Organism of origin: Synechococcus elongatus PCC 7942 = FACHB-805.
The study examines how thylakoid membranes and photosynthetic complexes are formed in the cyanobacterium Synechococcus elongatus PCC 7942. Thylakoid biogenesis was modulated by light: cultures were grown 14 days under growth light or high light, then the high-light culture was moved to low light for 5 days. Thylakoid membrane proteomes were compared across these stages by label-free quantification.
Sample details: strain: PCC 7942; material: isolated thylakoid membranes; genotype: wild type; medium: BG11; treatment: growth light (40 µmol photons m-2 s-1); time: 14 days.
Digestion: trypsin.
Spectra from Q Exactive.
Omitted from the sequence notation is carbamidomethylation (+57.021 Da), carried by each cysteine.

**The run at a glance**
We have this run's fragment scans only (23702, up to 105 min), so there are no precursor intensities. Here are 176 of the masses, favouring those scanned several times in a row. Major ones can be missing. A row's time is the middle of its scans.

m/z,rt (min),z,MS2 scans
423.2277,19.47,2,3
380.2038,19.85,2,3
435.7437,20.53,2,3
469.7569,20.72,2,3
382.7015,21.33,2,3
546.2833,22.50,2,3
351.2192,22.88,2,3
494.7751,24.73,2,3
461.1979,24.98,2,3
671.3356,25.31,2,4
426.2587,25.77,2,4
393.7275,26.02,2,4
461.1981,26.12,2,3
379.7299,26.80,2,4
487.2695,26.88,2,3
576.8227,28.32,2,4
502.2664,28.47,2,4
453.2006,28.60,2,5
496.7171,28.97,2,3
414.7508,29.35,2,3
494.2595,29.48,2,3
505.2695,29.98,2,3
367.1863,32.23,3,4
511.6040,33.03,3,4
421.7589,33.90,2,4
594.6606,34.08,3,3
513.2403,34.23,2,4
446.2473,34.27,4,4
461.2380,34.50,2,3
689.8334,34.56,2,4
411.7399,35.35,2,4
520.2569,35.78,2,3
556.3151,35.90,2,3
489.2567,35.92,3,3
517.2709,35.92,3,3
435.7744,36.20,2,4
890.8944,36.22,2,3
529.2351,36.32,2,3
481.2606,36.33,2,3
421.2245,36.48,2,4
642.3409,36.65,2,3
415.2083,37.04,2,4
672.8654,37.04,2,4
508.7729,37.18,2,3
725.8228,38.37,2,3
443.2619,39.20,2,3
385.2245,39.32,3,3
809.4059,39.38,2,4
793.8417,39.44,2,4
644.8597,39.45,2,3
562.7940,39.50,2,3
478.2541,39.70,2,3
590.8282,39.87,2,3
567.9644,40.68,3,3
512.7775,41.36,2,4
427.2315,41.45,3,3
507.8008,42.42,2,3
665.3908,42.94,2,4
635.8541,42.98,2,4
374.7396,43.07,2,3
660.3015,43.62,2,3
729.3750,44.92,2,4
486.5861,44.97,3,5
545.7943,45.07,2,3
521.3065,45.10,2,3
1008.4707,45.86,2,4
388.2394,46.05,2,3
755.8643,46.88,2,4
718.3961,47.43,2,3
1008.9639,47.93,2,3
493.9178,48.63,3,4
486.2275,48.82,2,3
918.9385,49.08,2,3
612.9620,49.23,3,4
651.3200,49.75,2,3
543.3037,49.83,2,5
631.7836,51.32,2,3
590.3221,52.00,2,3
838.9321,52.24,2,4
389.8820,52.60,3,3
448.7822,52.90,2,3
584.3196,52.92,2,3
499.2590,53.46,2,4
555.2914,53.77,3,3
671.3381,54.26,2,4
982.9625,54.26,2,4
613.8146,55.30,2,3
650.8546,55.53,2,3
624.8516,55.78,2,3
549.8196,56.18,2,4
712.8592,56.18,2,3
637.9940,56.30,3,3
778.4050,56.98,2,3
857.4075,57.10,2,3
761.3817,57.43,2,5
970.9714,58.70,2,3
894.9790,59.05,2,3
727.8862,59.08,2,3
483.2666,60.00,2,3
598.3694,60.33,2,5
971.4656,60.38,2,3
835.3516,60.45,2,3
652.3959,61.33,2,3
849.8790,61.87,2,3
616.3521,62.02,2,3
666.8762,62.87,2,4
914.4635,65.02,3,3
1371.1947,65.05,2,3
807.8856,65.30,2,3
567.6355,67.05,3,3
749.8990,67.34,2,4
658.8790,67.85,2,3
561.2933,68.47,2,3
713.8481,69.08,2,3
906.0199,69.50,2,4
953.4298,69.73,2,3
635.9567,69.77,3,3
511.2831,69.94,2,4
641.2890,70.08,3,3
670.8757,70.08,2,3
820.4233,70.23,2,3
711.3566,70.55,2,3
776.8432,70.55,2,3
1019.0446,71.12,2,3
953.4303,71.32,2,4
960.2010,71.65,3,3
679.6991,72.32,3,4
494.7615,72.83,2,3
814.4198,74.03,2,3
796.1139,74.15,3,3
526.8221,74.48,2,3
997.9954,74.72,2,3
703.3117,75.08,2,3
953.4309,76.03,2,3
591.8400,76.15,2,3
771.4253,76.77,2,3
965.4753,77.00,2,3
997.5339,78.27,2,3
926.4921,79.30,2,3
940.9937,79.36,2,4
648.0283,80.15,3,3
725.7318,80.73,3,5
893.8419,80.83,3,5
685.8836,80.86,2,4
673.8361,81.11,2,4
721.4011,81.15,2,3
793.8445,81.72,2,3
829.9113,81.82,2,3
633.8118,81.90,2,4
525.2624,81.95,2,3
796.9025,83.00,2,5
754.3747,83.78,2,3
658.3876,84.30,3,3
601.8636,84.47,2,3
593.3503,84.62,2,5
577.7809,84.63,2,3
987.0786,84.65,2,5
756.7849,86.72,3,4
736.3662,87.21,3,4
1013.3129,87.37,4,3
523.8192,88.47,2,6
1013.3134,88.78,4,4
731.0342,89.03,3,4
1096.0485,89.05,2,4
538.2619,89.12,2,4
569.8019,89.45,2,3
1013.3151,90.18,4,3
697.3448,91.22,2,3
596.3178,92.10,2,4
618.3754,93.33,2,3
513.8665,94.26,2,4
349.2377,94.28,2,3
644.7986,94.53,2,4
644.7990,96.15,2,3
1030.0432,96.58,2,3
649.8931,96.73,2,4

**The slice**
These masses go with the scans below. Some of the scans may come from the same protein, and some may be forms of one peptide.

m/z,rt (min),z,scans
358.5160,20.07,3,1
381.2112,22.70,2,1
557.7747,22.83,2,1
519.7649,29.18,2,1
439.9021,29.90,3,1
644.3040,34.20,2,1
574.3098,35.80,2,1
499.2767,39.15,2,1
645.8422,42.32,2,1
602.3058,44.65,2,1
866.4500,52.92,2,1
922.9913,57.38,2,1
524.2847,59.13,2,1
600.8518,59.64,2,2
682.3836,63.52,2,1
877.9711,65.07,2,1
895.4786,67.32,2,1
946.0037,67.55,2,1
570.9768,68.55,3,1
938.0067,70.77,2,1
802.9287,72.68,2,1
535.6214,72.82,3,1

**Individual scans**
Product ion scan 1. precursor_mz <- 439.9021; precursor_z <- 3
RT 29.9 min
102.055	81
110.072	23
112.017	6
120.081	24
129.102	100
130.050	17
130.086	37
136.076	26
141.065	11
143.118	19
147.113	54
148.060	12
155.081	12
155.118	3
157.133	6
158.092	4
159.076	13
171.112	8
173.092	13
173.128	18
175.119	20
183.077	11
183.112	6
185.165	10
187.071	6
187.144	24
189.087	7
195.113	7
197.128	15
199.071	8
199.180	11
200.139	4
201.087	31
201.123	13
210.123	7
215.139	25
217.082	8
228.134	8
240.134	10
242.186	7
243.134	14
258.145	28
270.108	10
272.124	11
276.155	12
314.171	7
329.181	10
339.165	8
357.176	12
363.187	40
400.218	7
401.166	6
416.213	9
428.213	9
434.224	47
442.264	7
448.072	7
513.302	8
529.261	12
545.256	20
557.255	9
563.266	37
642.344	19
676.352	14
Candidates:
#1 IKAEAELEASEK: 99%
Annotated peaks: 147.113 (y1), 276.155 (y2), 363.187 (y3), 434.224 (y4), 563.266 (y5), 676.352 (y6), 242.186 (b2), 442.264 (b4), 513.302 (b5), 642.344 (b6), 129.102 (y1-H2O), 130.086 (y1-NH3), 258.145 (y2-H2O), 173.092 (y3-H2O(2+)), 416.213 (y4-H2O), 545.256 (y5-H2O), 272.124 (int AEA), 314.171 (int AEL), 329.181 (int KAE), 400.218 (int KAEA), 401.166 (int AEAE), 102.055 (E immonium)

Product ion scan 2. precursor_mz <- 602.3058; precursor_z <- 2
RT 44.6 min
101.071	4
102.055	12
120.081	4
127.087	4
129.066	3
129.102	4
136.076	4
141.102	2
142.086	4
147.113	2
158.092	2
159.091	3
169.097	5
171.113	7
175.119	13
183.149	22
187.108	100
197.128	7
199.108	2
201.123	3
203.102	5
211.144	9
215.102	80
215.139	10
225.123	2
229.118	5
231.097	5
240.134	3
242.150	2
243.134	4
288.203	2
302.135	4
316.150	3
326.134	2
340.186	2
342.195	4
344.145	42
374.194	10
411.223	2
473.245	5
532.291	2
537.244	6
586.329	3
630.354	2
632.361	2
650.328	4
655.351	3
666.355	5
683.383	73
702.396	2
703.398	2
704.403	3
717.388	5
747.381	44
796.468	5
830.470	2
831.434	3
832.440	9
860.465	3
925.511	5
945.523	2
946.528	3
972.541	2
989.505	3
Candidates:
#1 DVEIPLSM[Oxidation]QR: 99%
Annotated peaks: 175.119 (y1), 537.244 (y4), 650.328 (y5), 747.381 (y6), 374.194 (y6(2+)), 860.465 (y7), 989.505 (y8), 215.102 (b2), 344.145 (b3), 158.092 (y1-NH3), 473.245 (y4-CH4SO), 586.329 (y5-CH4SO), 683.383 (y6-CH4SO), 342.195 (y6-CH4SO(2+)), 796.468 (y7-CH4SO), 925.511 (y8-CH4SO), 326.134 (b3-H2O), 187.108 (a2), 316.150 (a3), 183.149 (int IP-CO), 201.123 (int LS), 211.144 (int IP), 215.139 (int EI-CO), 225.123 (int EI-H2O), 229.118 (int VE), 243.134 (int EI), 340.186 (int EIP), 101.071 (Q immonium), 102.055 (E immonium)

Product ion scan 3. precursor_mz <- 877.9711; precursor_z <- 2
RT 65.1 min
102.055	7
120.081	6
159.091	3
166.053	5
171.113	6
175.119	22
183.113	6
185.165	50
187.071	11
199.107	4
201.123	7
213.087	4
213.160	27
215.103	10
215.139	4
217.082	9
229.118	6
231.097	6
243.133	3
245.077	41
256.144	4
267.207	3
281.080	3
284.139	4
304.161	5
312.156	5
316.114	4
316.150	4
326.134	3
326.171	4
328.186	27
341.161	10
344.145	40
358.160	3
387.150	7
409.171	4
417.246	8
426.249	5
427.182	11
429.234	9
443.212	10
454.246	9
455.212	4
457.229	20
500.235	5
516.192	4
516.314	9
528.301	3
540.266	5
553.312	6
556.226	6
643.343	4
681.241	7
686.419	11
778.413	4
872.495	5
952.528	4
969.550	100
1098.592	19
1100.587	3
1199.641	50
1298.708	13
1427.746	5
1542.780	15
Candidates:
#1 IVDEVTEPWGIVIER: 99%
Annotated peaks: 175.119 (y1), 304.161 (y2), 417.246 (y3), 516.314 (y4), 686.419 (y6), 872.495 (y7), 969.550 (y8), 1098.592 (y9), 1199.641 (y10), 1298.708 (y11), 1427.746 (y12), 1542.780 (y13), 213.160 (b2), 328.186 (b3), 457.229 (b4), 952.528 (y8-NH3), 185.165 (a2), 429.234 (a4), 171.113 (int GI), 183.113 (int VT-H2O), 201.123 (int VT), 213.087 (int TE-H2O), 215.103 (int VD), 215.139 (int IE-CO), 217.082 (int DE-CO), 229.118 (int EV), 231.097 (int TE), 243.133 (int IE), 245.077 (int DE), 256.144 (int PW-CO), 284.139 (int PW), 326.134 (int VDE-H2O), 341.161 (int PWG), 344.145 (int VDE), 443.212 (int VDEV), 454.246 (int PWGI), 553.312 (int PWGIV), 102.055 (E immonium), 159.091 (W immonium)

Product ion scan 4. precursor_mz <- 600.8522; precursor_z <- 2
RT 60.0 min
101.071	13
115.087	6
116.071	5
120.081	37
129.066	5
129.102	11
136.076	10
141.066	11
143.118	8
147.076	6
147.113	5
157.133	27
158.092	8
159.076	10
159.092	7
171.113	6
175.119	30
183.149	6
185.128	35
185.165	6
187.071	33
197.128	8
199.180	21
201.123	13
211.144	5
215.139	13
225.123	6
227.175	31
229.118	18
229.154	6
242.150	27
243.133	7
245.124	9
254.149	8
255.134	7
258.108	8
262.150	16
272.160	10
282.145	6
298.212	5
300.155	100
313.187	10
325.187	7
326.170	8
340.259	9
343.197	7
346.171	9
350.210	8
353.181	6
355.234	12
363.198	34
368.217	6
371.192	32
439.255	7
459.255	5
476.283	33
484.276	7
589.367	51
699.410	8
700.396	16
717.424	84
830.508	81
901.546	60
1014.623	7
Candidates:
#1 ADLALQLLTSR: 99%
Annotated peaks: 175.119 (y1), 262.150 (y2), 363.198 (y3), 476.283 (y4), 589.367 (y5), 717.424 (y6), 830.508 (y7), 901.546 (y8), 1014.623 (y9), 187.071 (b2), 300.155 (b3), 371.192 (b4), 484.276 (b5), 158.092 (y1-NH3), 245.124 (y2-NH3), 346.171 (y3-NH3), 459.255 (y4-NH3), 699.410 (y6-H2O), 700.396 (y6-NH3), 350.210 (y6-H2O(2+)), 282.145 (b3-H2O), 353.181 (b4-H2O), 159.076 (a2), 272.160 (a3), 343.197 (a4), 157.133 (int LA-CO), 185.128 (int LA), 197.128 (int LT-H2O), 199.180 (int LL-CO), 201.123 (int DL-CO), 215.139 (int LT), 227.175 (int LL), 229.118 (int DL), 242.150 (int LQ), 298.212 (int LAL), 313.187 (int ALQ), 355.234 (int LQL), 101.071 (Q immonium)

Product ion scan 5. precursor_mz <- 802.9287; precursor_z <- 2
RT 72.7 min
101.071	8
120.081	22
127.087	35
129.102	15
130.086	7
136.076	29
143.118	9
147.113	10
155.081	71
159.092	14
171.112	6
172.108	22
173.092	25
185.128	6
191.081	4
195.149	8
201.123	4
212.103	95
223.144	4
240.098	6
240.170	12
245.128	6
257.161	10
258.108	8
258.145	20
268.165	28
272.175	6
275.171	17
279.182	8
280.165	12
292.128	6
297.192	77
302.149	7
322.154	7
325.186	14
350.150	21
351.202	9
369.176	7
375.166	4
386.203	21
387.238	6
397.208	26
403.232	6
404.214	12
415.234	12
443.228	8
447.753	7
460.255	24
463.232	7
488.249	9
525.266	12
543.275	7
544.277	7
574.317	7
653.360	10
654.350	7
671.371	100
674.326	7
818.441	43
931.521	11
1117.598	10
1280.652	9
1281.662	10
Candidates:
#1 GPGLYWIFPGIEQK: 99%
Annotated peaks: 147.113 (y1), 275.171 (y2), 404.214 (y3), 574.317 (y5), 671.371 (y6), 818.441 (y7), 931.521 (y8), 1117.598 (y9), 155.081 (b2), 212.103 (b3), 325.186 (b4), 488.249 (b5), 674.326 (b6), 129.102 (y1-H2O), 130.086 (y1-NH3), 257.161 (y2-H2O), 258.145 (y2-NH3), 386.203 (y3-H2O), 653.360 (y6-H2O), 654.350 (y6-NH3), 127.087 (a2), 297.192 (a4), 460.255 (a5), 143.118 (int GL-CO), 171.112 (int GL), 240.098 (int EQ-H2O), 245.128 (int FP), 258.108 (int EQ), 268.165 (int PGL), 302.149 (int FPG), 322.154 (int YW-CO), 350.150 (int YW), 397.208 (int PGIE), 415.234 (int IFPG), 463.232 (int LYW), 525.266 (int PGIEQ), 101.071 (Q immonium), 120.081 (F immonium), 136.076 (Y immonium), 159.092 (W immonium)

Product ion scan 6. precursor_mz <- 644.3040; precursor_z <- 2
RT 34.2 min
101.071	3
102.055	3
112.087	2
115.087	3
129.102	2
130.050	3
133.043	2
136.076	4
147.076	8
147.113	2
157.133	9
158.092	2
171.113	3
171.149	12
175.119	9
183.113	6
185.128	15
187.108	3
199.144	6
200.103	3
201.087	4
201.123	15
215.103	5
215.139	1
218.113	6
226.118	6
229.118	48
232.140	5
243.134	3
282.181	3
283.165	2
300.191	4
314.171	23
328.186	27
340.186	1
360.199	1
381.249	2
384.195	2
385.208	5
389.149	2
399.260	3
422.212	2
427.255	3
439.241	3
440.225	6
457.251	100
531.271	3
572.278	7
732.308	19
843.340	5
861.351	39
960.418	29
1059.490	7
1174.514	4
Candidates:
#1 LDVVECDPQGR: 99%
Annotated peaks: 175.119 (y1), 232.140 (y2), 360.199 (y3), 457.251 (y4), 572.278 (y5), 732.308 (y6), 861.351 (y7), 960.418 (y8), 1059.490 (y9), 1174.514 (y10), 229.118 (b2), 328.186 (b3), 427.255 (b4), 158.092 (y1-NH3), 439.241 (y4-H2O), 440.225 (y4-NH3), 843.340 (y7-H2O), 201.123 (a2), 300.191 (a3), 399.260 (a4), 171.149 (int VV-CO), 187.108 (int DV-CO), 199.144 (int VV), 215.103 (int DV), 226.118 (int PQ), 314.171 (int DVV), 389.149 (int VEC), 101.071 (Q immonium), 102.055 (E immonium), 112.087 (R-NH3 immonium), 133.043 (C(cam) immonium)

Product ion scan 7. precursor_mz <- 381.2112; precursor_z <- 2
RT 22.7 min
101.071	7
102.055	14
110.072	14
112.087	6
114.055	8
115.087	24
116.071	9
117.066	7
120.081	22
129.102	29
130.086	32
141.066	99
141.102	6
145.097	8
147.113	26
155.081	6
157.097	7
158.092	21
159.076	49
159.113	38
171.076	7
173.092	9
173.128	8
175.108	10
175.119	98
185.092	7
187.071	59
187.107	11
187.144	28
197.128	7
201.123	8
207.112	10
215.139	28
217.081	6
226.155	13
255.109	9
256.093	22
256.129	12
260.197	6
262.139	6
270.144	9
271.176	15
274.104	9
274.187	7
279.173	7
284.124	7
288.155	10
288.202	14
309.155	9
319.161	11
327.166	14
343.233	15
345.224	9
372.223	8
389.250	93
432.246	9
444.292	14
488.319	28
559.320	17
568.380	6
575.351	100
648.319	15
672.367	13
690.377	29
Candidates:
#1 ADSVTIR: 99%
Annotated peaks: 175.119 (y1), 288.202 (y2), 389.250 (y3), 488.319 (y4), 575.351 (y5), 690.377 (y6), 187.071 (b2), 274.104 (b3), 158.092 (y1-NH3), 271.176 (y2-NH3), 372.223 (y3-NH3), 279.173 (y5-H2O(2+)), 672.367 (y6-H2O), 256.093 (b3-H2O), 159.076 (a2), 159.113 (int SV-CO), 173.128 (int VT-CO), 187.107 (int SV), 187.144 (int TI-CO), 197.128 (int TI-H2O), 201.123 (int VT), 215.139 (int TI), 270.144 (int SVT-H2O), 288.155 (int SVT), 112.087 (R-NH3 immonium)

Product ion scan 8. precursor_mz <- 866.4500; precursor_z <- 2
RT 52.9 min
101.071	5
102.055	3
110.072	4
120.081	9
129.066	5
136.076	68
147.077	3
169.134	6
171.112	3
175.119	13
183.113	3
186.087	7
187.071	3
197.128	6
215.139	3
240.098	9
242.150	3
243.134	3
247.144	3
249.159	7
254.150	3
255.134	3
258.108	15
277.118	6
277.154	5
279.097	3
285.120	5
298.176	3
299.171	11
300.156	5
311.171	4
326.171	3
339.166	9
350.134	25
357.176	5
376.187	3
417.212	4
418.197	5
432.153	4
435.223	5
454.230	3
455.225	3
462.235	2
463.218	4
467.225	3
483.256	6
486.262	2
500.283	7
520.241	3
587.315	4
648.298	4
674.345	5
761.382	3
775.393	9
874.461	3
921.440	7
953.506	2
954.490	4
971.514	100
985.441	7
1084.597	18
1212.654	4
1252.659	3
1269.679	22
Candidates:
#1 ADYLGQLPVTSSPVER: 99%
Annotated peaks: 175.119 (y1), 500.283 (y4), 587.315 (y5), 674.345 (y6), 775.393 (y7), 874.461 (y8), 971.514 (y9), 486.262 (y9(2+)), 1084.597 (y10), 1212.654 (y11), 1269.679 (y12), 187.071 (b2), 350.134 (b3), 463.218 (b4), 520.241 (b5), 648.298 (b6), 761.382 (b7), 483.256 (y4-NH3), 953.506 (y9-H2O), 954.490 (y9-NH3), 1252.659 (y12-NH3), 435.223 (a4), 169.134 (int PV-CO), 171.112 (int LG), 186.087 (int GQ), 197.128 (int PV), 242.150 (int QL), 249.159 (int YL-CO), 277.154 (int YL), 279.097 (int DY), 298.176 (int PVT), 299.171 (int LGQ), 326.171 (int PVE), 462.235 (int YLGQ), 101.071 (Q immonium), 102.055 (E immonium), 136.076 (Y immonium)

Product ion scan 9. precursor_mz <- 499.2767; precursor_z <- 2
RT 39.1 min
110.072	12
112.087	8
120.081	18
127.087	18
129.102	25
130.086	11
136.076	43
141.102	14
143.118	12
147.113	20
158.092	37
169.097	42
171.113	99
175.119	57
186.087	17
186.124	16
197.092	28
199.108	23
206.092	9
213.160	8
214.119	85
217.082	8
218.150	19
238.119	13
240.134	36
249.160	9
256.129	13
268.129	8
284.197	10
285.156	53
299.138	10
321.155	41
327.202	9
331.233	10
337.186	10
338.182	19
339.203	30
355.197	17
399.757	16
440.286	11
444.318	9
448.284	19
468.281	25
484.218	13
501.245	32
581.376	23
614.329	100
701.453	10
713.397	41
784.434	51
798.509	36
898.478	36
Candidates:
#1 VNAVLYYR: 99%
Annotated peaks: 175.119 (y1), 338.182 (y2), 501.245 (y3), 614.329 (y4), 713.397 (y5), 784.434 (y6), 898.478 (y7), 214.119 (b2), 285.156 (b3), 158.092 (y1-NH3), 321.155 (y2-NH3), 484.218 (y3-NH3), 197.092 (b2-NH3), 268.129 (b3-NH3), 186.124 (a2), 143.118 (int AV-CO), 171.113 (int AV), 186.087 (int NA), 213.160 (int VL), 284.197 (int AVL), 112.087 (R-NH3 immonium), 136.076 (Y immonium)

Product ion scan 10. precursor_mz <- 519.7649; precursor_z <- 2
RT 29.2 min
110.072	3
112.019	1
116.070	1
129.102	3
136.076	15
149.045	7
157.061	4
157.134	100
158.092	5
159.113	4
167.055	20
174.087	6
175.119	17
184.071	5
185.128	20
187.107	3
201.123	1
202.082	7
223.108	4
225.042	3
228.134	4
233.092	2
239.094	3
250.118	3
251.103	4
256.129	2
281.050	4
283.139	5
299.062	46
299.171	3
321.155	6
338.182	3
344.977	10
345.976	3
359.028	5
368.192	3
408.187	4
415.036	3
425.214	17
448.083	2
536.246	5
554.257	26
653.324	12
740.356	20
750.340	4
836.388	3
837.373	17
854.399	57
Candidates:
#1 AINSVESYR: 99%
Annotated peaks: 175.119 (y1), 338.182 (y2), 425.214 (y3), 554.257 (y4), 653.324 (y5), 740.356 (y6), 854.399 (y7), 185.128 (b2), 299.171 (b3), 158.092 (y1-NH3), 321.155 (y2-NH3), 408.187 (y3-NH3), 536.246 (y4-H2O), 836.388 (y7-H2O), 837.373 (y7-NH3), 368.192 (b4-H2O), 157.134 (a2), 159.113 (int SV-CO), 174.087 (int NS-CO), 184.071 (int NS-H2O), 187.107 (int SV), 202.082 (int NS), 223.108 (int SY-CO), 228.134 (int IN), 233.092 (int SY-H2O), 251.103 (int SY), 136.076 (Y immonium)

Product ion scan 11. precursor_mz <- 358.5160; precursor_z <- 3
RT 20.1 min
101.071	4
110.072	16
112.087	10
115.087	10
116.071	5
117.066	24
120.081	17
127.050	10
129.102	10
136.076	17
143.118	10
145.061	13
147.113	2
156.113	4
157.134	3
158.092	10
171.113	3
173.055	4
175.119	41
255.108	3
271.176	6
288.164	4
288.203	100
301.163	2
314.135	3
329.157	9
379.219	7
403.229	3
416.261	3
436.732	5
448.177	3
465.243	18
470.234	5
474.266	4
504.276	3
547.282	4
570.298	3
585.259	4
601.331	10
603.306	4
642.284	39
Candidates:
#1 GSGDRPTDIR: 99%
Annotated peaks: 175.119 (y1), 288.203 (y2), 403.229 (y3), 504.276 (y4), 601.331 (y5), 379.219 (y6(2+)), 436.732 (y7(2+)), 465.243 (y8(2+)), 145.061 (b2), 158.092 (y1-NH3), 271.176 (y2-NH3), 127.050 (b2-H2O), 117.066 (a2), 173.055 (int GD), 314.135 (int PTD), 329.157 (int GDR), 470.234 (int DRPT), 112.087 (R-NH3 immonium)

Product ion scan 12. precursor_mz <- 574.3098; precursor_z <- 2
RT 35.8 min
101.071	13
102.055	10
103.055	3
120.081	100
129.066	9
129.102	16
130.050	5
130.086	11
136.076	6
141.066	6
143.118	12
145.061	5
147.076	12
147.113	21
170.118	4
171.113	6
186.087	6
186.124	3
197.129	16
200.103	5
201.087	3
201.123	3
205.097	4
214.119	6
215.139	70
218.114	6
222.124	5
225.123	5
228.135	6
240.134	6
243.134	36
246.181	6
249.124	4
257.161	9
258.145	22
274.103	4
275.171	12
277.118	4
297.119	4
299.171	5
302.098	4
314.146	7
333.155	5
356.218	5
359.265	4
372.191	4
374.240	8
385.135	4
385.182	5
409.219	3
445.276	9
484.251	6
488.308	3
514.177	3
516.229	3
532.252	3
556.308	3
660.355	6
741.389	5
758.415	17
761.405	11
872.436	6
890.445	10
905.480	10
Candidates:
#1 ELFGQQAVQK: 98%
Annotated peaks: 147.113 (y1), 275.171 (y2), 374.240 (y3), 445.276 (y4), 758.415 (y7), 905.480 (y8), 243.134 (b2), 129.102 (y1-H2O), 130.086 (y1-NH3), 257.161 (y2-H2O), 258.145 (y2-NH3), 556.308 (y5-NH3), 741.389 (y7-NH3), 225.123 (b2-H2O), 372.191 (b3-H2O), 102.055 (a1), 215.139 (a2), 143.118 (int AV-CO), 171.113 (int AV), 186.087 (int GQ), 200.103 (int QA), 205.097 (int FG), 228.135 (int VQ), 299.171 (int QAV), 314.146 (int GQQ), 333.155 (int FGQ), 385.182 (int GQQA), 101.071 (Q immonium), 120.081 (F immonium)

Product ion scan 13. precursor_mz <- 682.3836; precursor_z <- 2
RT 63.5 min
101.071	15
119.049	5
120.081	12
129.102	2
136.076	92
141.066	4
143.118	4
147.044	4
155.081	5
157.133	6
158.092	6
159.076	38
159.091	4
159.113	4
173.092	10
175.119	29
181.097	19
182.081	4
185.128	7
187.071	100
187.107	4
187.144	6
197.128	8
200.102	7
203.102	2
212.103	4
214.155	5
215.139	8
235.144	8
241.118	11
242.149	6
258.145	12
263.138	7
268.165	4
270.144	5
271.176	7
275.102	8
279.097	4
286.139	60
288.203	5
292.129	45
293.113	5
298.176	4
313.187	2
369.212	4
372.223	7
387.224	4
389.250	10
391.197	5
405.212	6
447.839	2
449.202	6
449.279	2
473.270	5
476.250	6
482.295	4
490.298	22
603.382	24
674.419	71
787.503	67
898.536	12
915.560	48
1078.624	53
Candidates:
#1 DAVYQIALTTLR: 99%
Annotated peaks: 175.119 (y1), 288.203 (y2), 389.250 (y3), 490.298 (y4), 603.382 (y5), 674.419 (y6), 787.503 (y7), 915.560 (y8), 1078.624 (y9), 187.071 (b2), 286.139 (b3), 449.202 (b4), 158.092 (y1-NH3), 271.176 (y2-NH3), 372.223 (y3-NH3), 473.270 (y4-NH3), 898.536 (y8-NH3), 449.279 (y8-H2O(2+)), 159.076 (a2), 258.145 (a3), 157.133 (int IA-CO), 185.128 (int IA), 187.144 (int LT-CO), 197.128 (int LT-H2O), 203.102 (int TT), 214.155 (int QI-CO), 215.139 (int LT), 235.144 (int VY-CO), 242.149 (int QI), 263.138 (int VY), 292.129 (int YQ), 313.187 (int QIA), 387.224 (int ALTT), 391.197 (int VYQ), 405.212 (int YQI), 476.250 (int YQIA), 101.071 (Q immonium), 136.076 (Y immonium)

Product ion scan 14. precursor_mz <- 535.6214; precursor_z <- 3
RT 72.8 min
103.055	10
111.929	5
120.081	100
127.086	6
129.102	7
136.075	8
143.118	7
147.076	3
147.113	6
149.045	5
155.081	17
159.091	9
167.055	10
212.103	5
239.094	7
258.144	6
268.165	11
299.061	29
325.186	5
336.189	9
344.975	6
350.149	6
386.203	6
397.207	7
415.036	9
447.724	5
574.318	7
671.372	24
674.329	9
Same neutral mass as scan 5, at another charge and at about the same time. Shared peaks include scan 5's b2, b3, b4, b6, y1, y5 and y6.
Candidates:
#1 GPGLYWIFPGIEQK: 99%
Annotated peaks: 147.113 (y1), 574.318 (y5), 671.372 (y6), 336.189 (y6(2+)), 155.081 (b2), 212.103 (b3), 325.186 (b4), 674.329 (b6), 129.102 (y1-H2O), 258.144 (y2-NH3), 386.203 (y3-H2O), 127.086 (a2), 268.165 (int PGL), 350.149 (int YW), 397.207 (int PGIE), 120.081 (F immonium), 136.075 (Y immonium), 159.091 (W immonium)

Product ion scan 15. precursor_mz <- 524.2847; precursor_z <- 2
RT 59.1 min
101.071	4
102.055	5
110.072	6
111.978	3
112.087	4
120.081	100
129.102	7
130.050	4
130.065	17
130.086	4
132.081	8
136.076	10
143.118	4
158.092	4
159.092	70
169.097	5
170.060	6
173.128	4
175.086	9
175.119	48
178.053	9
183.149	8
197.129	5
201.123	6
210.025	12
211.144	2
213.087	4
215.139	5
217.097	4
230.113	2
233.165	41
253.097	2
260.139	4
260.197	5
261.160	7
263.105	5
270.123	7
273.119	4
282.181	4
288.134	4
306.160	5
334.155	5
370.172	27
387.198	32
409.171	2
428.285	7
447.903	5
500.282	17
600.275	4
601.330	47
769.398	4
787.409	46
Candidates:
#1 LFWTIPDR: 90%
Annotated peaks: 175.119 (y1), 387.198 (y3), 500.282 (y4), 601.330 (y5), 787.409 (y6), 261.160 (b2), 158.092 (y1-NH3), 273.119 (y2-NH3), 370.172 (y3-NH3), 769.398 (y6-H2O), 233.165 (a2), 183.149 (int IP-CO), 197.129 (int TI-H2O), 211.144 (int IP), 213.087 (int PD), 215.139 (int TI), 260.139 (int WT-CO), 270.123 (int WT-H2O), 288.134 (int WT), 306.160 (int FW-CO), 334.155 (int FW), 112.087 (R-NH3 immonium), 120.081 (F immonium), 159.092 (W immonium)

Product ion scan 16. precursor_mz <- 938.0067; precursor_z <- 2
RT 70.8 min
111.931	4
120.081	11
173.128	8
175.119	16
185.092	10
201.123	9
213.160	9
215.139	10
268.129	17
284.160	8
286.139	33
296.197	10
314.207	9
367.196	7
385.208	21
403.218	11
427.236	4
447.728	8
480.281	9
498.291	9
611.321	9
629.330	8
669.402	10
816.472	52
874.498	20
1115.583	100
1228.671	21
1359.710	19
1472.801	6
Candidates:
#1 TTTVLMLPSDFPVLANR: 90%
Annotated peaks: 175.119 (y1), 669.402 (y6), 816.472 (y7), 1115.583 (y10), 1228.671 (y11), 1359.710 (y12), 1472.801 (y13), 403.218 (b4), 185.092 (b2-H2O), 286.139 (b3-H2O), 385.208 (b4-H2O), 498.291 (b5-H2O), 629.330 (b6-H2O), 173.128 (int TV-CO), 201.123 (int TV), 213.160 (int VL), 296.197 (int TVL-H2O), 314.207 (int TVL), 120.081 (F immonium)

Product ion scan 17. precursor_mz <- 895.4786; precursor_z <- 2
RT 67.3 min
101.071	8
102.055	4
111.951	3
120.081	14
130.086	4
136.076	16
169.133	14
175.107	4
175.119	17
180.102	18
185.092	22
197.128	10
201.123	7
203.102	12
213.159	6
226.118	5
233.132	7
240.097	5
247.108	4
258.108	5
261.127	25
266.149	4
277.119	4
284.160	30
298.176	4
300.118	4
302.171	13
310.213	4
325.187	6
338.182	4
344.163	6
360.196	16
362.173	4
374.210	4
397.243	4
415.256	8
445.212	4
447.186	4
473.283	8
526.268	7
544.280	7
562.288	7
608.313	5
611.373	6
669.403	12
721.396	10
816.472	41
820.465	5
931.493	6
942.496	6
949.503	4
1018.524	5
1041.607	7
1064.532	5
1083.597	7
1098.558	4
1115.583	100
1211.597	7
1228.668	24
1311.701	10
Against scan 16, the neutral mass is about 85.06 Da lighter. Shared peaks include scan 16's y1, y6, y7, y10 and y11.
Candidates:
#1 TTVLM[Oxidation]LPSDFPVLANR: 99%
Annotated peaks: 175.119 (y1), 360.196 (y3), 473.283 (y4), 669.403 (y6), 816.472 (y7), 931.493 (y8), 1018.524 (y9), 1115.583 (y10), 1228.668 (y11), 203.102 (b2), 302.171 (b3), 415.256 (b4), 562.288 (b5), 1098.558 (y10-NH3), 1311.701 (y12-CH4SO), 185.092 (b2-H2O), 284.160 (b3-H2O), 397.243 (b4-H2O), 544.280 (b5-H2O), 611.373 (b6-CH4SO), 175.107 (a2), 169.133 (int PV-CO), 197.128 (int PV), 201.123 (int TV), 213.159 (int VL), 233.132 (int LM[Oxidation]-CO), 261.127 (int LM[Oxidation]), 298.176 (int LPS), 300.118 (int PSD), 310.213 (int PVL), 374.210 (int LM[Oxidation]L), 445.212 (int M[Oxidation]LPS), 447.186 (int PSDF), 120.081 (F immonium)

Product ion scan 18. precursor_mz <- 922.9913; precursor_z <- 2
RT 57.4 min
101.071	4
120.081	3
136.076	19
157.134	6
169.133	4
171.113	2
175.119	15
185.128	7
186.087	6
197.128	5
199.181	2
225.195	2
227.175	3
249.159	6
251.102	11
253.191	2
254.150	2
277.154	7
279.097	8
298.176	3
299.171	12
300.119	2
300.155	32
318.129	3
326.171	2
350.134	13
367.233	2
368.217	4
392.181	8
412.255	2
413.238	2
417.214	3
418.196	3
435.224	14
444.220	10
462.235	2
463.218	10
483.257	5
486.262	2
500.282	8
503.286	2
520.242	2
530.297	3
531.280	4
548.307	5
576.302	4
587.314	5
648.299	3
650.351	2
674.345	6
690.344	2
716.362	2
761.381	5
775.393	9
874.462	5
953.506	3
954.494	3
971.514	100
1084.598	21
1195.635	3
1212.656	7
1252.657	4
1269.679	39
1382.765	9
Compared with scan 8, this peptide measures about 113.08 Da heavier. Recurring here: scan 8's y4, y5, y6, y7, y9(2+), y10, y11 and y12. Moved by the same mass: that scan's b2 to 300.155 (b3 here), b3 to 463.218 (b4 here), b4 to 576.302 (b5 here), b6 to 761.381 (b7 here), b7 to 874.462 (b8 here).
Candidates:
#1 LADYLGQLPVTSSPVER: 99%
Annotated peaks: 175.119 (y1), 500.282 (y4), 587.314 (y5), 674.345 (y6), 775.393 (y7), 486.262 (y9(2+)), 1084.598 (y10), 1212.656 (y11), 1269.679 (y12), 1382.765 (y13), 185.128 (b2), 300.155 (b3), 463.218 (b4), 576.302 (b5), 761.381 (b7), 874.462 (b8), 971.514 (b9), 483.257 (y4-NH3), 1195.635 (y11-NH3), 1252.657 (y12-NH3), 953.506 (b9-H2O), 954.494 (b9-NH3), 157.134 (a2), 435.224 (a4), 548.307 (a5), 169.133 (int PV-CO), 171.113 (int LG), 186.087 (int GQ), 197.128 (int PV), 249.159 (int YL-CO), 251.102 (int DY-CO), 277.154 (int YL), 279.097 (int DY), 298.176 (int PVT), 299.171 (int LGQ), 326.171 (int PVE), 350.134 (int ADY), 392.181 (int DYL), 412.255 (int LGQL), 462.235 (int YLGQ), 101.071 (Q immonium), 136.076 (Y immonium)

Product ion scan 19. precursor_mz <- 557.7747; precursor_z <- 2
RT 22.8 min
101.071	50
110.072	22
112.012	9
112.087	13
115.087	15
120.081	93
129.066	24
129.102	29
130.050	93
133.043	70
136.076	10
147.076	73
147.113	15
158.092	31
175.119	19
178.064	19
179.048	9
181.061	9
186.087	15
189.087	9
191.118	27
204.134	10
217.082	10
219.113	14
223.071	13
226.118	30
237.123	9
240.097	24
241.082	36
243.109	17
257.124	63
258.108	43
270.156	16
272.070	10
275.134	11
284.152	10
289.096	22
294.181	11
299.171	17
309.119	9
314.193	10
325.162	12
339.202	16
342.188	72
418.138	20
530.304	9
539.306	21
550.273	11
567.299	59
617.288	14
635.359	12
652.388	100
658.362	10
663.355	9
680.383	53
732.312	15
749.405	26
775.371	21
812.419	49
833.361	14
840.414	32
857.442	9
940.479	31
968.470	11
Candidates:
#1 NARPQLCQQ: 99%
Annotated peaks: 147.076 (y1), 275.134 (y2), 186.087 (b2), 342.188 (b3), 567.299 (b5), 284.152 (b5(2+)), 680.383 (b6), 840.414 (b7), 968.470 (b8), 129.066 (y1-H2O), 130.050 (y1-NH3), 257.124 (y2-H2O), 258.108 (y2-NH3), 418.138 (y3-NH3), 325.162 (b3-NH3), 550.273 (b5-NH3), 663.355 (b6-NH3), 158.092 (a2), 314.193 (a3), 539.306 (a5), 652.388 (a6), 812.419 (a7), 940.479 (a8), 339.202 (int PQL), 101.071 (Q immonium), 112.087 (R-NH3 immonium), 133.043 (C(cam) immonium)

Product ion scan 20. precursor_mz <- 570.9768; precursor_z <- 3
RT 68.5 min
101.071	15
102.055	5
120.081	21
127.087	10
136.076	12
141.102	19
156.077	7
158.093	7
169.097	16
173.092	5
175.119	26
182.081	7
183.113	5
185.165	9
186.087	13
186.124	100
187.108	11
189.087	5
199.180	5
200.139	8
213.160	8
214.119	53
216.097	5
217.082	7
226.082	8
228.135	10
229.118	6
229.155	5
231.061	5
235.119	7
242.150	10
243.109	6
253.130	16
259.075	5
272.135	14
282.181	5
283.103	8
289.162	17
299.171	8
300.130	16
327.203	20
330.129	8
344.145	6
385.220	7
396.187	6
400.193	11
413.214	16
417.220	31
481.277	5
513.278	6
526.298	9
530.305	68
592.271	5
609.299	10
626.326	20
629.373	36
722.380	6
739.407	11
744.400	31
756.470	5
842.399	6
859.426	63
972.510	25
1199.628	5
Candidates:
#1 NVIGQNLLDDVLQNR: 99%
Annotated peaks: 175.119 (y1), 289.162 (y2), 417.220 (y3), 530.305 (y4), 629.373 (y5), 744.400 (y6), 859.426 (y7), 972.510 (y8), 1199.628 (y10), 214.119 (b2), 327.203 (b3), 626.326 (b6), 739.407 (b7), 158.093 (y1-NH3), 272.135 (y2-NH3), 400.193 (y3-NH3), 513.278 (y4-NH3), 842.399 (y7-NH3), 609.299 (b6-NH3), 722.380 (b7-NH3), 186.124 (a2), 185.165 (int VI-CO), 186.087 (int GQ), 200.139 (int NL-CO), 213.160 (int VI), 228.135 (int NL), 229.118 (int LD), 231.061 (int DD), 242.150 (int LQ), 243.109 (int QN), 299.171 (int IGQ), 300.130 (int GQN), 330.129 (int DDV), 344.145 (int LDD), 413.214 (int IGQN), 101.071 (Q immonium)

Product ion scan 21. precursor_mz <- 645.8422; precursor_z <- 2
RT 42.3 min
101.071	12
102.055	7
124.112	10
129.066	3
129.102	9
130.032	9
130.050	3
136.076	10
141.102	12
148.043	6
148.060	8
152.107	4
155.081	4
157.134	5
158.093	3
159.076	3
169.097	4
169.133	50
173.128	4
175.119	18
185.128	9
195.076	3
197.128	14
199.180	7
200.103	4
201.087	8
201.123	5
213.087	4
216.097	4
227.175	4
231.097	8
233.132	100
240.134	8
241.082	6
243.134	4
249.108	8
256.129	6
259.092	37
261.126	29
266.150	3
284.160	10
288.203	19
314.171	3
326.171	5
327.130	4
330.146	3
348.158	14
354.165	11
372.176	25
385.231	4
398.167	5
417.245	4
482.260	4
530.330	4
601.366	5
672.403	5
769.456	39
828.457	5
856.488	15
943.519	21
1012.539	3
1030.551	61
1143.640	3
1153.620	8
Candidates:
#1 M[Oxidation]ISSSPAALELR: 99%
Annotated peaks: 175.119 (y1), 288.203 (y2), 417.245 (y3), 530.330 (y4), 601.366 (y5), 672.403 (y6), 769.456 (y7), 385.231 (y7(2+)), 856.488 (y8), 943.519 (y9), 1030.551 (y10), 1143.640 (y11), 261.126 (b2), 348.158 (b3), 158.093 (y1-NH3), 1012.539 (y10-H2O), 197.128 (b2-CH4SO), 284.160 (b3-CH4SO), 330.146 (b3-H2O), 233.132 (a2), 141.102 (int PA-CO), 157.134 (int AL-CO), 169.097 (int PA), 173.128 (int IS-CO), 185.128 (int AL), 201.123 (int IS), 240.134 (int PAA), 243.134 (int LE), 256.129 (int SPA), 314.171 (int ALE), 482.260 (int PAALE), 102.055 (E immonium)

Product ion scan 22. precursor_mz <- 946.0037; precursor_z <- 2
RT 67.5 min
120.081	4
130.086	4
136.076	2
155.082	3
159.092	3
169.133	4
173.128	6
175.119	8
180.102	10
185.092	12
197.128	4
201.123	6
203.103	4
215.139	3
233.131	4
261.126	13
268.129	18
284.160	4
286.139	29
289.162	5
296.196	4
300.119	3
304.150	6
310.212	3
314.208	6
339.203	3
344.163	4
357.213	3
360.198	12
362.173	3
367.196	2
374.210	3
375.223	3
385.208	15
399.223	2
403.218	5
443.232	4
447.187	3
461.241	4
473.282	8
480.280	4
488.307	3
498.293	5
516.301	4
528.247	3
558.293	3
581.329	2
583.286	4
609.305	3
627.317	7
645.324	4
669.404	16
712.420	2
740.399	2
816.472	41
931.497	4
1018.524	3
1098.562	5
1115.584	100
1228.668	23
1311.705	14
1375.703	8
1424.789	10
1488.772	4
Relative to scan 16, this peptide measures about 15.99 Da heavier. Recurring here: scan 16's b4, y1, y6, y7, y10 and y11. Shifted by that mass: that scan's y12 to 1375.703.
Candidates:
#1 TTTVLM[Oxidation]LPSDFPVLANR: 99%
Annotated peaks: 175.119 (y1), 289.162 (y2), 360.198 (y3), 473.282 (y4), 669.404 (y6), 816.472 (y7), 931.497 (y8), 1018.524 (y9), 1115.584 (y10), 558.293 (y10(2+)), 1228.668 (y11), 1375.703 (y12), 203.103 (b2), 304.150 (b3), 403.218 (b4), 516.301 (b5), 1098.562 (y10-NH3), 1311.705 (y12-CH4SO), 1424.789 (y13-CH4SO), 185.092 (b2-H2O), 286.139 (b3-H2O), 385.208 (b4-H2O), 498.293 (b5-H2O), 645.324 (b6-H2O), 712.420 (b7-CH4SO), 375.223 (a4), 488.307 (a5), 169.133 (int PV-CO), 173.128 (int TV-CO), 197.128 (int PV), 201.123 (int TV), 233.131 (int LM[Oxidation]-CO), 261.126 (int LM[Oxidation]), 296.196 (int TVL-H2O), 300.119 (int PSD), 310.212 (int PVL), 314.208 (int TVL), 374.210 (int LM[Oxidation]L), 447.187 (int PSDF), 461.241 (int TVLM[Oxidation]), 120.081 (F immonium)

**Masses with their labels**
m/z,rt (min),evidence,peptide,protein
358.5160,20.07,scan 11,GSGDRPTDIR,Exonuclease RecJ (Q31QX0)
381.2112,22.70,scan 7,ADSVTIR,"SPFH domain, Band 7 family protein (Q31KH7)"
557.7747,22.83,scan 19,NARPQLCQQ,Thioredoxin domain 2 (Q31LF0)
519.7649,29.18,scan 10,AINSVESYR,"SPFH domain, Band 7 family protein (Q31KH7)"
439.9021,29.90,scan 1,IKAEAELEASEK,"SPFH domain, Band 7 family protein (Q31KH7)"
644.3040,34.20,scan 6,LDVVECDPQGR,Thioredoxin domain 2 (Q31LF0)
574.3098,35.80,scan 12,ELFGQQAVQK,Thioredoxin domain 2 (Q31LF0)
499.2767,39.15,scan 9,VNAVLYYR,"SPFH domain, Band 7 family protein (Q31KH7)"
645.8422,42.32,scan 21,M[Oxidation]ISSSPAALELR,"SPFH domain, Band 7 family protein (Q31KH7)"
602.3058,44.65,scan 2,DVEIPLSM[Oxidation]QR,"SPFH domain, Band 7 family protein (Q31KH7)"
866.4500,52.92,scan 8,ADYLGQLPVTSSPVER,"SPFH domain, Band 7 family protein (Q31KH7)"
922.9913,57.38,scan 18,LADYLGQLPVTSSPVER,"SPFH domain, Band 7 family protein (Q31KH7)"
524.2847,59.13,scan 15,LFWTIPDR,Exonuclease RecJ (Q31QX0)
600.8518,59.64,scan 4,ADLALQLLTSR,Exonuclease RecJ (Q31QX0)
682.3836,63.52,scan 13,DAVYQIALTTLR,"SPFH domain, Band 7 family protein (Q31KH7)"
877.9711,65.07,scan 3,IVDEVTEPWGIVIER,"SPFH domain, Band 7 family protein (Q31KH7)"
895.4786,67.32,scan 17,TTVLM[Oxidation]LPSDFPVLANR,"SPFH domain, Band 7 family protein (Q31KH7)"
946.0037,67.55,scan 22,TTTVLM[Oxidation]LPSDFPVLANR,"SPFH domain, Band 7 family protein (Q31KH7)"
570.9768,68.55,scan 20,NVIGQNLLDDVLQNR,"SPFH domain, Band 7 family protein (Q31KH7)"
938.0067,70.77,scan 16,TTTVLMLPSDFPVLANR,"SPFH domain, Band 7 family protein (Q31KH7)"
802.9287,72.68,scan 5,GPGLYWIFPGIEQK,"SPFH domain, Band 7 family protein (Q31KH7)"
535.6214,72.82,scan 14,GPGLYWIFPGIEQK,"SPFH domain, Band 7 family protein (Q31KH7)"

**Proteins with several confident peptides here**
- Scans 1, 2, 3, 5, 7, 8, 9, 10, 13, 14, 16, 17, 18, 20, 21 and 22: 14 peptides of SPFH domain, Band 7 family protein (Synpcc7942_2412, Q31KH7). These scans cover residues 41-54, 74-88, 95-130, 140-154, 159-168, 185-196, 203-214 and 228-261 of its 270 residues.
- Scans 4, 11 and 15: 3 peptides of Exonuclease RecJ (Synpcc7942_0517, Q31QX0). These scans cover residues 118-125, 287-296 and 313-323 of its 775 residues.
- Scans 6, 12 and 19: 3 peptides of Thioredoxin domain 2 (Synpcc7942_2089, Q31LF0). These scans cover residues 238-267 of its 304 residues.